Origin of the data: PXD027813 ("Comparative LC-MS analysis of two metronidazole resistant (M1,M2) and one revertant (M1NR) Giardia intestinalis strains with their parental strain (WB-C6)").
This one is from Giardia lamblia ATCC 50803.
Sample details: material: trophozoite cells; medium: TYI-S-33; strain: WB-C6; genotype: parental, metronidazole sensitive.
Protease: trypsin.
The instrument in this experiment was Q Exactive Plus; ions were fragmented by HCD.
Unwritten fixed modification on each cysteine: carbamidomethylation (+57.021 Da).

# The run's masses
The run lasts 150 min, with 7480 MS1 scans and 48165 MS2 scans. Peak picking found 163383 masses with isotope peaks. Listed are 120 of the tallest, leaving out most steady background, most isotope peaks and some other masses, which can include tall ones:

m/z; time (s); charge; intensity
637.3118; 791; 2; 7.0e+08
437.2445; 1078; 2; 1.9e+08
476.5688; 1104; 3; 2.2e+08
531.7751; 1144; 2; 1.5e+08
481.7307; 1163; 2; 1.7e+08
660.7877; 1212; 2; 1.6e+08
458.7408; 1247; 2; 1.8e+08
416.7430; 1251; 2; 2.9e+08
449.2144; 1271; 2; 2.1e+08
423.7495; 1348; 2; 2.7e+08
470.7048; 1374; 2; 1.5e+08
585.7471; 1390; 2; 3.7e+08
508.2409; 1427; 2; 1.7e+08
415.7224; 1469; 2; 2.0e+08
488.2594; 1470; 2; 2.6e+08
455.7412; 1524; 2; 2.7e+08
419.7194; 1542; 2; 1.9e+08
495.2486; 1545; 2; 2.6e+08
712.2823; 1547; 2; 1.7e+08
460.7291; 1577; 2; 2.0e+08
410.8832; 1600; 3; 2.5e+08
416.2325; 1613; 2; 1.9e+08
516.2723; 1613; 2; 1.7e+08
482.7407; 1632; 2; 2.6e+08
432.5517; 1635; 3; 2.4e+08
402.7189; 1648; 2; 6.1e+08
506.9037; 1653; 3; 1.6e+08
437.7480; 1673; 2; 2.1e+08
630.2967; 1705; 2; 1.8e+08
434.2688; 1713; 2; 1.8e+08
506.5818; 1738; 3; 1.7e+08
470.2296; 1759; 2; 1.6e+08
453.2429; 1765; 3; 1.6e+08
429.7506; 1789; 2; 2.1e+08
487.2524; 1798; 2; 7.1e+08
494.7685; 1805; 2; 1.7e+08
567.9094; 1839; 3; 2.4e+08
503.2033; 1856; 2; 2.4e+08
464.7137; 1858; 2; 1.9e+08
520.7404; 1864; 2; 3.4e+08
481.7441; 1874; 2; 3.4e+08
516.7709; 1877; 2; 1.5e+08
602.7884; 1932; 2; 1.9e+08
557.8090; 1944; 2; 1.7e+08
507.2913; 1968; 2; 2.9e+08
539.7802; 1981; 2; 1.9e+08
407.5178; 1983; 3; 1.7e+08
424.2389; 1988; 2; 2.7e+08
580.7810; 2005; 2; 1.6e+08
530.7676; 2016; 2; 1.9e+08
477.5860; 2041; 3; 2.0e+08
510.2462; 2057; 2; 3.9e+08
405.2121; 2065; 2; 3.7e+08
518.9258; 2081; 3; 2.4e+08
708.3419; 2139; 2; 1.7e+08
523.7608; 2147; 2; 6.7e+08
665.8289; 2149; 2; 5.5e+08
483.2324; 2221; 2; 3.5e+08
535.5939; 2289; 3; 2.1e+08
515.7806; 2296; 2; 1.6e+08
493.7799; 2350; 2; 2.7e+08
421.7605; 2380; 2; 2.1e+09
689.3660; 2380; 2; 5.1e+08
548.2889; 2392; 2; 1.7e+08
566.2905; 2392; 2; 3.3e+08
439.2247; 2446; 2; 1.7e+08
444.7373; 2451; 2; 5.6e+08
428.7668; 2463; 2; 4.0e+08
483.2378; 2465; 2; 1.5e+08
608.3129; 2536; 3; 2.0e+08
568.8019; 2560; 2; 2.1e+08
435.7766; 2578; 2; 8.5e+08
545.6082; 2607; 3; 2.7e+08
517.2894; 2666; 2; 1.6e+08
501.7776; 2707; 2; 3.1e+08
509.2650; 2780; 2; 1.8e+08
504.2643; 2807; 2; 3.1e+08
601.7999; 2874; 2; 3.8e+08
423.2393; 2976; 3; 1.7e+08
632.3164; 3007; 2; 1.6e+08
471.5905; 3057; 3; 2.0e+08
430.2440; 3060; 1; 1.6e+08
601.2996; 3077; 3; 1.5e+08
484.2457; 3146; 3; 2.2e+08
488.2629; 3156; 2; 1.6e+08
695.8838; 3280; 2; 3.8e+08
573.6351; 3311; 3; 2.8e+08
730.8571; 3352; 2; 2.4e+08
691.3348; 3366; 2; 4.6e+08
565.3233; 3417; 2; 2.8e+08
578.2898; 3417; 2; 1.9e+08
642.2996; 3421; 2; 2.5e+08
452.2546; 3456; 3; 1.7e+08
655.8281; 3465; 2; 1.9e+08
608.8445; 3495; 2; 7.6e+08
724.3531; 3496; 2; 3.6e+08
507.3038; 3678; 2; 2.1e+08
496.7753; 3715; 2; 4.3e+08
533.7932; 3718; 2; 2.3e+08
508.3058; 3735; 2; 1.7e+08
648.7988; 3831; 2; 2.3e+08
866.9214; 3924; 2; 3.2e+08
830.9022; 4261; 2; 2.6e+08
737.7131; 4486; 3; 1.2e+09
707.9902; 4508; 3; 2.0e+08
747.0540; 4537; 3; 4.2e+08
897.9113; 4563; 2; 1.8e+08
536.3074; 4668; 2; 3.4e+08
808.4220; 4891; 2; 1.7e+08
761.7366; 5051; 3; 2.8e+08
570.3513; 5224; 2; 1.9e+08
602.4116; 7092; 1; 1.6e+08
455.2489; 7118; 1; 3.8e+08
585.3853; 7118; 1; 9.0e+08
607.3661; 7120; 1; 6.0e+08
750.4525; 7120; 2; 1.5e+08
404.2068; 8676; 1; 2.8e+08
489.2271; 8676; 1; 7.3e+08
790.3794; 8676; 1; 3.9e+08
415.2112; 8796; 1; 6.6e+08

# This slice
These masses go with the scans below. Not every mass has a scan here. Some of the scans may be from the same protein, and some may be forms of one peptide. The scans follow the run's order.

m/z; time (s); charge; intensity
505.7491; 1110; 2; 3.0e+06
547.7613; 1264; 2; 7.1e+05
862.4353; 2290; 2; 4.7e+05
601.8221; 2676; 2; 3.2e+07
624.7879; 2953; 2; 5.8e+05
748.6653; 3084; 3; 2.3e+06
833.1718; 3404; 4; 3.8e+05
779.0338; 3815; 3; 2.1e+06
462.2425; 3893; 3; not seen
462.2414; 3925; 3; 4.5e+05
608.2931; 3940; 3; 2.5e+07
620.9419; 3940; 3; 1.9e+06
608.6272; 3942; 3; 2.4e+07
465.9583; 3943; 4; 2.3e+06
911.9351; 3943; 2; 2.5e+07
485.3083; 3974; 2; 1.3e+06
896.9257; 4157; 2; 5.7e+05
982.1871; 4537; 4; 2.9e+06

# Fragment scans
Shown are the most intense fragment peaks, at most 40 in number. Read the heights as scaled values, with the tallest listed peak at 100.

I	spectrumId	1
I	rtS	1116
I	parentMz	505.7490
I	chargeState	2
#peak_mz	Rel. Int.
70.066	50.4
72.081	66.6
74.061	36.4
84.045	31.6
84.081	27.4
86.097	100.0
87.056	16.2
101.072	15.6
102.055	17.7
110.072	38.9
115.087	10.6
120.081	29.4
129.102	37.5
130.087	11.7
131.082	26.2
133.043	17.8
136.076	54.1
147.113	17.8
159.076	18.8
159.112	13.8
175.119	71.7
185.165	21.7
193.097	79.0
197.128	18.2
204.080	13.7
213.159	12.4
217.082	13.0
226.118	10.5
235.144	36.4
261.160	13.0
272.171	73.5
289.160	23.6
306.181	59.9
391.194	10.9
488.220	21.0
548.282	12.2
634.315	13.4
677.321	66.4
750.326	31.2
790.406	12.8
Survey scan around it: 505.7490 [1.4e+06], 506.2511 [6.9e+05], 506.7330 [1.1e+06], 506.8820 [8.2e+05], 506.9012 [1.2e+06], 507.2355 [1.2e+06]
Call: FGTATTQER [0.90]
Source protein: rRNA biogenesis protein RRP5 (GL50803_0014702, A8BS83)
Identified fragments: imm(T) at 74.06; imm(E-H2O) at 84.05; imm(Q) at 101.07; imm(E) at 102.06; imm(F) at 120.08; y(1) at 175.12; y(5) at 634.32

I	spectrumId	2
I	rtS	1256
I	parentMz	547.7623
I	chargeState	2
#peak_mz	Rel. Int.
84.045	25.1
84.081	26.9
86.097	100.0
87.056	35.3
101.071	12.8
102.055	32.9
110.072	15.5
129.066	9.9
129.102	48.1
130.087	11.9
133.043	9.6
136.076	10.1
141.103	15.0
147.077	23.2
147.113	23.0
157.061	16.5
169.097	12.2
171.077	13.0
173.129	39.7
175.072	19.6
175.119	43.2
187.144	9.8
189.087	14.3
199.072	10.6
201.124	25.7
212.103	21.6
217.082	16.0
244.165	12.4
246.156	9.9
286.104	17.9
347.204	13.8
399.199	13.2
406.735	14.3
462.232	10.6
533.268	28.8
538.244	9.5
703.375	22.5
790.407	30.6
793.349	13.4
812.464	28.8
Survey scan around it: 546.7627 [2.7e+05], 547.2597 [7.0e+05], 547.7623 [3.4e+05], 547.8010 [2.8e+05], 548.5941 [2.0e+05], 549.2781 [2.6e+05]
Call: SSESGLADTAR at M+1 [0.99]
Source protein: EF-hand domain-containing protein (GL50803_0060028, A0A644F7I9)
Identified fragments: imm(E-H2O) at 84.05; imm(L/I) at 86.10; imm(E) at 102.06; a(2) at 147.08; b(2)-H2O at 157.06; b(2) at 175.07; y(1) at 175.12; y(2) at 246.16; b(3)-H2O at 286.10; y(3) at 347.20; y(4) at 462.23; y(5) at 533.27; y(7) at 703.38; y(8) at 790.41

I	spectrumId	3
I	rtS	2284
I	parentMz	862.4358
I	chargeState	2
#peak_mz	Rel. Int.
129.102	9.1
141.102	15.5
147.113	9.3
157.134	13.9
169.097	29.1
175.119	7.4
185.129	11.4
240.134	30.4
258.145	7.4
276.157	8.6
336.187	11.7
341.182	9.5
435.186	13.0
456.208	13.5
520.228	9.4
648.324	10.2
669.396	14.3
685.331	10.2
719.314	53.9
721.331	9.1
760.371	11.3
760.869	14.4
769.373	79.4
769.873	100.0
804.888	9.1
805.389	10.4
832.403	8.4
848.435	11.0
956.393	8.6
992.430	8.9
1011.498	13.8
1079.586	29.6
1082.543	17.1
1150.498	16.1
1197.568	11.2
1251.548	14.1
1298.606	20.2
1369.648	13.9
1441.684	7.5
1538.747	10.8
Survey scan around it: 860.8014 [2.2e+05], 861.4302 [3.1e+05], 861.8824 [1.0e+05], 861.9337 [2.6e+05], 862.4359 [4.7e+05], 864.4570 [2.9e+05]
Call: DVSSAGQPNQAPSPIQK [0.60]
Source protein: EF-hand domain-containing protein (GL50803_0060028, A0A644F7I9), if the peptide is right
Identified fragments: y(1)-H2O at 129.10; y(1) at 147.11; y(2)-NH3 at 258.15; y(6) at 669.40; y(10) at 1079.59

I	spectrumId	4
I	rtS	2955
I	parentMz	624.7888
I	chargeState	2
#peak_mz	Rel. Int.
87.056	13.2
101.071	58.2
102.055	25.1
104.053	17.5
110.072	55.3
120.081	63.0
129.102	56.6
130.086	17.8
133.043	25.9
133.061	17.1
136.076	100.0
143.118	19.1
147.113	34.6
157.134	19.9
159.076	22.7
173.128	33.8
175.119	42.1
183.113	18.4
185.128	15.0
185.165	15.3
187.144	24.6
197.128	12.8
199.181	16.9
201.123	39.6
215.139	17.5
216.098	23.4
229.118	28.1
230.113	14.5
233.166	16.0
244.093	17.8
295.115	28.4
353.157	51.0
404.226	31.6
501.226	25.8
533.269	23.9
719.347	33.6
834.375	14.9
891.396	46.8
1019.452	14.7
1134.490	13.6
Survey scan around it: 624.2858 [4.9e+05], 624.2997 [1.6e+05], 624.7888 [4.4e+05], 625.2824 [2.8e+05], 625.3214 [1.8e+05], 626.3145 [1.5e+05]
Call: LDQGDWESAAR at M+1 [0.99]
Source protein: rRNA biogenesis protein RRP5 (GL50803_0014702, A8BS83)
Identified fragments: imm(Q) at 101.07; imm(E) at 102.06; y(1) at 175.12; a(2) at 201.12; b(2) at 229.12; SAA internal at 230.11; y(4) at 404.23; y(9)-H2O++ at 501.23; y(5) at 533.27; y(6) at 719.35; y(7) at 834.38; y(8) at 891.40; y(9) at 1019.45; y(10) at 1134.49

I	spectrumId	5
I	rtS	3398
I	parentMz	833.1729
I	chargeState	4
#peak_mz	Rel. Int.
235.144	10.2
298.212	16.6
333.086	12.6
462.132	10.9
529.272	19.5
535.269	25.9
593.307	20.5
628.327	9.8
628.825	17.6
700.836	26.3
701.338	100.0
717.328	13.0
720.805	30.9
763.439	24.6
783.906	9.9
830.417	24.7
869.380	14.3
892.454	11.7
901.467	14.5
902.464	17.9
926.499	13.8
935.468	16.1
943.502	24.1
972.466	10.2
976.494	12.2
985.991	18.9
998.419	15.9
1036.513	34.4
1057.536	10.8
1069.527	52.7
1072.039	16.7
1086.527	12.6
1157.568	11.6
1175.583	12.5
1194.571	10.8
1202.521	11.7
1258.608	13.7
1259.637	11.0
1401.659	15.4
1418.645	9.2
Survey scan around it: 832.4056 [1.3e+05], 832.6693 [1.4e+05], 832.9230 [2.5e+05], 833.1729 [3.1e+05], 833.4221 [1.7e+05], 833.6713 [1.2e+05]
Call: AIHHEELLNQATTSSEAQGLKPPAVEADQSR at M+2 [0.90]
Source protein: rRNA biogenesis protein RRP5 (GL50803_0014702, A8BS83)
Identified fragments: b(9)++ at 529.27; y(10)++ at 535.27; b(10)++ at 593.31; b(11)++ at 628.83; b(6) at 717.33; y(15)++ at 783.91; b(7) at 830.42; y(18)++ at 935.47; b(8) at 943.50; y(9) at 972.47; y(19)++ at 985.99; y(20)++ at 1036.51; b(9) at 1057.54; y(10) at 1069.53; y(21)++ at 1072.04

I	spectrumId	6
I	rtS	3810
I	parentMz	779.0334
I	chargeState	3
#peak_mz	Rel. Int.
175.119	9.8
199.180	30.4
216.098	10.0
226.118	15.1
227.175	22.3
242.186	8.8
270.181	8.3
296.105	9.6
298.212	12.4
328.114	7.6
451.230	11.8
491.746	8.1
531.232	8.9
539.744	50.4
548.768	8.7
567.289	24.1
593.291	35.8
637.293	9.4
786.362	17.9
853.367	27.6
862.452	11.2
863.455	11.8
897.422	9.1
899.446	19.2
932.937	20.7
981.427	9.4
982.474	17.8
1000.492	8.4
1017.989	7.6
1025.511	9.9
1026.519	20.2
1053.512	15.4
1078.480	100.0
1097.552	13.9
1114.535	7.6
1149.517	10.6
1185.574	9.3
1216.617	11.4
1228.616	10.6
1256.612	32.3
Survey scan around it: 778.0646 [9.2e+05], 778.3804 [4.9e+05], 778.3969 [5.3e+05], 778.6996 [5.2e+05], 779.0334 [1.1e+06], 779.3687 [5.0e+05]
Call: EREEELLTNAAPQSEADFER at M+1 [0.99]
Source protein: rRNA biogenesis protein RRP5 (GL50803_0014702, A8BS83)
Identified fragments: y(1) at 175.12; LL-CO internal at 199.18; TN internal at 216.10; y(3)++ at 226.12; LL internal at 227.18; y(3) at 451.23; b(8)-H2O++ at 491.75; y(9)-NH3++ at 531.23; y(9)++ at 539.74; b(9)-H2O++ at 548.77; b(10)++ at 593.29; y(5) at 637.29; b(6) at 786.36; y(7) at 853.37; b(7) at 899.45; y(8) at 981.43; b(8)-H2O at 982.47; b(8) at 1000.49; y(9) at 1078.48; b(9) at 1114.54; y(10) at 1149.52; b(10) at 1185.57; a(11) at 1228.62; b(11) at 1256.61

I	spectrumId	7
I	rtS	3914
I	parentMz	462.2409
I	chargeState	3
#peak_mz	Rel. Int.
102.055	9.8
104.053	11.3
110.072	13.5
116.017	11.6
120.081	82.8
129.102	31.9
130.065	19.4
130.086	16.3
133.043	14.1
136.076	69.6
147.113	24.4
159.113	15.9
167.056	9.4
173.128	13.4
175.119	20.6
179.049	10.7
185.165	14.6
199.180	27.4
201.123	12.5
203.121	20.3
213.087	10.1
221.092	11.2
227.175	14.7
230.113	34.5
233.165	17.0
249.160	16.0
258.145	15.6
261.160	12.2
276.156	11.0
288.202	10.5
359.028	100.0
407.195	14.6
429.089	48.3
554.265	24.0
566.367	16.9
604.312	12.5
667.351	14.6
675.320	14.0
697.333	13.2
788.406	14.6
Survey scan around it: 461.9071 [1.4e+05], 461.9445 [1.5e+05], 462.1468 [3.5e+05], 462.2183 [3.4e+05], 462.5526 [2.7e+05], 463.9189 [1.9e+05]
Call: LYGYVLSEHFR at M+1 [0.55]
Source protein: rRNA biogenesis protein RRP5 (GL50803_0014702, A8BS83), if the peptide is right
Identified fragments: imm(E) at 102.06; imm(H) at 110.07; imm(F) at 120.08; imm(Y) at 136.08; y(1) at 175.12; a(2) at 249.16; y(5) at 675.32; y(6) at 788.41

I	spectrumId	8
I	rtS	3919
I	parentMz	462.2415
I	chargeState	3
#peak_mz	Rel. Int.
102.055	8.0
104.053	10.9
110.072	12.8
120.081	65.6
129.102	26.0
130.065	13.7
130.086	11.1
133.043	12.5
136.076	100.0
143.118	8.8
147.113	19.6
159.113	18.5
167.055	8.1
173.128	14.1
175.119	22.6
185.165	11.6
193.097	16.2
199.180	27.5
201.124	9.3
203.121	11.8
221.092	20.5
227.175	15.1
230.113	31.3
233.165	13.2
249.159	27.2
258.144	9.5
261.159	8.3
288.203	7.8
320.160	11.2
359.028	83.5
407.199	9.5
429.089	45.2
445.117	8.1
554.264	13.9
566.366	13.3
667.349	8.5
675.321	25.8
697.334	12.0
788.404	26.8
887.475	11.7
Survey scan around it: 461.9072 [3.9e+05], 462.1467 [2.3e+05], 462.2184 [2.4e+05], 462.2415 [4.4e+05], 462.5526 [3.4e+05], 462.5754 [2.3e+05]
Call: LYGYVLSEHFR at M+1 [0.70]
Source protein: rRNA biogenesis protein RRP5 (GL50803_0014702, A8BS83), if the peptide is right
Identified fragments: imm(E) at 102.06; imm(H) at 110.07; imm(F) at 120.08; imm(Y) at 136.08; y(1) at 175.12; a(2) at 249.16; GYV internal at 320.16; y(5) at 675.32; y(6) at 788.40; y(7) at 887.48

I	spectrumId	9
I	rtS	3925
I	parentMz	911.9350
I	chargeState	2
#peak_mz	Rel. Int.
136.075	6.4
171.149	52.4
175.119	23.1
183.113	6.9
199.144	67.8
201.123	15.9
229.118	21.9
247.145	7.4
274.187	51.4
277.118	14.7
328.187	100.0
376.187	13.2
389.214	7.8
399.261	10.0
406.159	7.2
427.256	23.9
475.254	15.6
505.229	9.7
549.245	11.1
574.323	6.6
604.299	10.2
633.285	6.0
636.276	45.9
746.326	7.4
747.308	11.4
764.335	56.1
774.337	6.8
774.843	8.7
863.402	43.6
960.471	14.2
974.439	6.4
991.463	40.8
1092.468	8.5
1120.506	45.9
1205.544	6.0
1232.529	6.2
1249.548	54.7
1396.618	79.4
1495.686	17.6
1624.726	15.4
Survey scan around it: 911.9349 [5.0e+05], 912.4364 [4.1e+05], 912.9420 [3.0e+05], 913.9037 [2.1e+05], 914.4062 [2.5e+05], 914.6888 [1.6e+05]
Call: VVEVFEEQVQSCDVR [0.99]
Source protein: Translation elongation factor 1-beta (GL50803_0013561, A8BZ22)
Identified fragments: a(2) at 171.15; y(1) at 175.12; b(2) at 199.14; VE-CO internal at 201.12; VE internal at 229.12; VF internal at 247.15; y(2) at 274.19; FE internal at 277.12; b(3) at 328.19; EVF internal at 376.19; y(3) at 389.21; a(4) at 399.26; FEE internal at 406.16; b(4) at 427.26; VEVF internal at 475.25; EVFE internal at 505.23; y(4) at 549.25; b(5) at 574.32; y(5) at 636.28; y(6)-H2O at 746.33; y(6)-NH3 at 747.31; y(6) at 764.34; y(7) at 863.40; b(8) at 960.47; y(8)-NH3 at 974.44; y(8) at 991.46; y(9) at 1120.51; y(10)-NH3 at 1232.53; y(10) at 1249.55; y(11) at 1396.62; y(12) at 1495.69; y(13) at 1624.73

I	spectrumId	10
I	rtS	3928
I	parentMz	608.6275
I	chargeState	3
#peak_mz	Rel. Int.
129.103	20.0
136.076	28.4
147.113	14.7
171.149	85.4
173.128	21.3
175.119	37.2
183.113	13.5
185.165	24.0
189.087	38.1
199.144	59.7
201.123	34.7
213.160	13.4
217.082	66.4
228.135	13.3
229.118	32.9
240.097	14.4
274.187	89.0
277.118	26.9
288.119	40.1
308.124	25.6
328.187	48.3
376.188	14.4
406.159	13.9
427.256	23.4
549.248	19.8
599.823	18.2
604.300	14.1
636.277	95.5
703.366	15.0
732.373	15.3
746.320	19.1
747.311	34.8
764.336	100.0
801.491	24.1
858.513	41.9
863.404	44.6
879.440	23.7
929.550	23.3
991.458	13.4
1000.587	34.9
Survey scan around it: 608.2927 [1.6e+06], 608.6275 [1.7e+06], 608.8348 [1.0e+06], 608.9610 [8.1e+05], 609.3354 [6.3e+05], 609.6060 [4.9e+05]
Call: VVEVFEEQVQSCDVR at M+1 [0.99]
Source protein: Translation elongation factor 1-beta (GL50803_0013561, A8BZ22)
Identified fragments: a(2) at 171.15; y(1) at 175.12; b(2) at 199.14; VE-CO internal at 201.12; QV internal at 228.14; VE internal at 229.12; y(2) at 274.19; FE internal at 277.12; b(3) at 328.19; EVF internal at 376.19; FEE internal at 406.16; b(4) at 427.26; y(4) at 549.25; y(5) at 636.28; b(6) at 703.37; y(6)-H2O at 746.32; y(6)-NH3 at 747.31; y(6) at 764.34; y(7) at 863.40; y(8) at 991.46

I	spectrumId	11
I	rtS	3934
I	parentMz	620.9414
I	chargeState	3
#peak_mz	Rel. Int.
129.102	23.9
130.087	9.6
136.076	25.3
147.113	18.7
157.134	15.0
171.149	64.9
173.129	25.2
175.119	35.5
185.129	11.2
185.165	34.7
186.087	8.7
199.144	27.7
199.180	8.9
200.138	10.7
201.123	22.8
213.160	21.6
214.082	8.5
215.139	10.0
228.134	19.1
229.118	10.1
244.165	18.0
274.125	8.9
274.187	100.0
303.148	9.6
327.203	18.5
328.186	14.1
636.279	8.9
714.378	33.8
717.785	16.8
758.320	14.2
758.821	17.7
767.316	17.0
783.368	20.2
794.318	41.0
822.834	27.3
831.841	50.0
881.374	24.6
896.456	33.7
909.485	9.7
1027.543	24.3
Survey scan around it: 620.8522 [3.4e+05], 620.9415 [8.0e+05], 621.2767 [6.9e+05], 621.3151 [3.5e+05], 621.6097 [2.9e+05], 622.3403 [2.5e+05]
Relative to scan 9, the neutral mass is about 37.95 Da heavier. Recurring here: that scan's b(2), b(3), y(1), y(2) and y(5).
Call: VVEVFEEQVQSCDVR with a calcium ion in place of two protons (+37.947 Da); the site is not settled [0.90]
Source protein: Translation elongation factor 1-beta (GL50803_0013561, A8BZ22)
Identified fragments: a(2) at 171.15; y(1) at 175.12; b(2) at 199.14; QV-CO internal at 200.14; VE-CO internal at 201.12; QV internal at 228.13; VE internal at 229.12; y(2) at 274.19; b(3) at 328.19; y(5) at 636.28; y(11)++ at 717.79; y(12)-H2O++ at 758.32; y(12)-H2O++ 13C at 758.82; y(12)++ at 767.32; y(13)-H2O++ at 822.83; y(13)++ at 831.84; y(14)++ at 881.37

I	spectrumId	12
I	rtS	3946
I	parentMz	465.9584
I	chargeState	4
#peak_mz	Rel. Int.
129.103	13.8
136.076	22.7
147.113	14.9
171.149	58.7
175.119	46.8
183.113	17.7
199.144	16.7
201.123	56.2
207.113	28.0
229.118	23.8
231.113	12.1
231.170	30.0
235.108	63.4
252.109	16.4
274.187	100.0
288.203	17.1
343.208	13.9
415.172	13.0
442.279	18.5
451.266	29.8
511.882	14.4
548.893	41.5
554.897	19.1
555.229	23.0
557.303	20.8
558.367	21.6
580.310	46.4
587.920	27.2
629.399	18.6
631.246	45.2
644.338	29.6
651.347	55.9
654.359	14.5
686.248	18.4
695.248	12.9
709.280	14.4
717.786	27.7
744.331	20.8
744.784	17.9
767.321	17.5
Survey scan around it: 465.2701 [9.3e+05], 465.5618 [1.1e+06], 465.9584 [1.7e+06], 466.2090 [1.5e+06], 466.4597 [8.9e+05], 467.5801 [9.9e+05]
Call: VVEVFEEQVQSCDVR + a calcium ion in place of two protons (+37.947 Da) (site open) [0.40]
Source protein: Translation elongation factor 1-beta (GL50803_0013561, A8BZ22), if the peptide is right
Identified fragments: a(2) at 171.15; y(1) at 175.12; b(2) at 199.14; y(2) at 274.19; y(11)++ at 717.79; y(12)++ at 767.32

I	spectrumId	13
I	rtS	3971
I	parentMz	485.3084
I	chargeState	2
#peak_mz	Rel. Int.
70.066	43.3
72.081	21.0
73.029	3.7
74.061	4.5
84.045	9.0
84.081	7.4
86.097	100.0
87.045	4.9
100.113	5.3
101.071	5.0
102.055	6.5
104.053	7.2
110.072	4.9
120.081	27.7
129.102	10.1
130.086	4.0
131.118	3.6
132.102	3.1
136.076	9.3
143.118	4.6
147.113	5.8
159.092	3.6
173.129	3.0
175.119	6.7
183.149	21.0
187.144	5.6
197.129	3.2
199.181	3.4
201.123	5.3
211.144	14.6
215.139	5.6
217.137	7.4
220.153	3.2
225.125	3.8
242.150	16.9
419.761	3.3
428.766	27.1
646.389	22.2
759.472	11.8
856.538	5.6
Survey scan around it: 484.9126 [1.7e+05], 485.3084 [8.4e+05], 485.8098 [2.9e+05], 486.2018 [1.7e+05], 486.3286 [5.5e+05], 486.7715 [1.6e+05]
Call: IPLGTILSR [0.99]
Source protein: rRNA biogenesis protein RRP5 (GL50803_0014702, A8BS83)
Identified fragments: imm(P) at 70.07; imm(T) at 74.06; imm(L/I) at 86.10; LS-CO internal at 173.13; y(1) at 175.12; a(2) at 183.15; TI-CO internal at 187.14; TI-H2O internal at 197.13; LS internal at 201.12; b(2) at 211.14; TI internal at 215.14; y(8)-H2O++ at 419.76; y(8)++ at 428.77; y(6) at 646.39; y(7) at 759.47

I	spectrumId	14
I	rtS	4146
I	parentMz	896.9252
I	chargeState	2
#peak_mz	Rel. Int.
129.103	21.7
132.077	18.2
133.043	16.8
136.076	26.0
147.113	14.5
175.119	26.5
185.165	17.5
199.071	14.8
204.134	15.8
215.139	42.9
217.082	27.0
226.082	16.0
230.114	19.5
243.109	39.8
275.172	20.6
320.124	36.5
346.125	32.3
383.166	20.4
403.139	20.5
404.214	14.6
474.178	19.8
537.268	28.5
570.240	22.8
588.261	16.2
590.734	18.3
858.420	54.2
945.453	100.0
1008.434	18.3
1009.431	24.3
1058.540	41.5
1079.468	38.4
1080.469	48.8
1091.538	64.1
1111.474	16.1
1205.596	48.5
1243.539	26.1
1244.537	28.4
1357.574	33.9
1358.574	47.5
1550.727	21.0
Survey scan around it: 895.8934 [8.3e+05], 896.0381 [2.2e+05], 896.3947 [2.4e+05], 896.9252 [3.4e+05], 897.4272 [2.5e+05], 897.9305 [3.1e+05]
Call: EISEEFISPEEVQEK [0.99]
Source protein: rRNA biogenesis protein RRP5 (GL50803_0014702, A8BS83)
Identified fragments: y(1)-H2O at 129.10; y(1) at 147.11; a(2) at 215.14; SEE internal at 346.13; y(3) at 404.21; b(5)-H2O at 570.24; y(7) at 858.42; y(8) at 945.45; y(9) at 1058.54; y(10) at 1205.60; y(13) at 1550.73

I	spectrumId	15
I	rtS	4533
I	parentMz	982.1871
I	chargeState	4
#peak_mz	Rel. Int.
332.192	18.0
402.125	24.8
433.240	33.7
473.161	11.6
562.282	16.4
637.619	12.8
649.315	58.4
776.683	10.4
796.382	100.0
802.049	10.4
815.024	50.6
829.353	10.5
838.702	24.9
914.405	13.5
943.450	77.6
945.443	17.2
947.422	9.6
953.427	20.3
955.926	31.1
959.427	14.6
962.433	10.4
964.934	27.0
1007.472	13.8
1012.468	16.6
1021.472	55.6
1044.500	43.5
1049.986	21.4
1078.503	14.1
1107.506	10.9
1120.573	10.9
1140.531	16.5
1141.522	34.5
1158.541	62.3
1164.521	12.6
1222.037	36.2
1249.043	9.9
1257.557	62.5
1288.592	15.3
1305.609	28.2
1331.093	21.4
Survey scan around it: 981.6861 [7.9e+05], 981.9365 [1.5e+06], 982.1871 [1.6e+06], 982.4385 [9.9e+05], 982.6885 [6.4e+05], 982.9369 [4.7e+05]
Call: no confident match

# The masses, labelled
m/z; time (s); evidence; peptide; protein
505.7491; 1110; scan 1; FGTATTQER; rRNA biogenesis protein RRP5 (A8BS83)
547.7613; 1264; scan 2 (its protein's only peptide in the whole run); SSESGLADTAR at M+1; EF-hand domain-containing protein (A0A644F7I9) (rests on one peptide)
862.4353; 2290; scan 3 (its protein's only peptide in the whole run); DVSSAGQPNQAPSPIQK (uncertain); EF-hand domain-containing protein (A0A644F7I9), if the peptide is right (rests on one peptide)
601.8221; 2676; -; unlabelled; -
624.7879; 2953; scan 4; LDQGDWESAAR at M+1; rRNA biogenesis protein RRP5 (A8BS83)
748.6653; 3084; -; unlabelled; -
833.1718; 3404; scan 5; AIHHEELLNQATTSSEAQGLKPPAVEADQSR at M+2; rRNA biogenesis protein RRP5 (A8BS83)
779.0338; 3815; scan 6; EREEELLTNAAPQSEADFER at M+1; rRNA biogenesis protein RRP5 (A8BS83)
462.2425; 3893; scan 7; LYGYVLSEHFR at M+1 (uncertain); rRNA biogenesis protein RRP5 (A8BS83), if the peptide is right
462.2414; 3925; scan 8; LYGYVLSEHFR at M+1 (uncertain); rRNA biogenesis protein RRP5 (A8BS83), if the peptide is right
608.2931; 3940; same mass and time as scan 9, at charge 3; VVEVFEEQVQSCDVR; Translation elongation factor 1-beta (A8BZ22)
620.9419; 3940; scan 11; VVEVFEEQVQSCDVR plus a calcium ion in place of two protons (+37.947 Da), site not determined; Translation elongation factor 1-beta (A8BZ22)
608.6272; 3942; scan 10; VVEVFEEQVQSCDVR at M+1; Translation elongation factor 1-beta (A8BZ22)
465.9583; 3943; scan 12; VVEVFEEQVQSCDVR with a calcium ion in place of two protons (+37.947 Da) (unlocalised) (only a guess); Translation elongation factor 1-beta (A8BZ22), if the peptide is right
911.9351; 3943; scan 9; VVEVFEEQVQSCDVR; Translation elongation factor 1-beta (A8BZ22)
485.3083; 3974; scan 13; IPLGTILSR; rRNA biogenesis protein RRP5 (A8BS83)
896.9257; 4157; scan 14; EISEEFISPEEVQEK; rRNA biogenesis protein RRP5 (A8BS83)
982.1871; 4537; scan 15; unlabelled; -

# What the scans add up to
- Scans 1, 4, 5, 6, 13 and 14: 6 peptides of rRNA biogenesis protein RRP5 (GL50803_0014702, A8BS83). These scans cover residues 583-591, 1231-1245, 1409-1439, 1552-1571, 1663-1673 and 1823-1831 of its 1842 residues. Scans 7 and 8 may belong here too.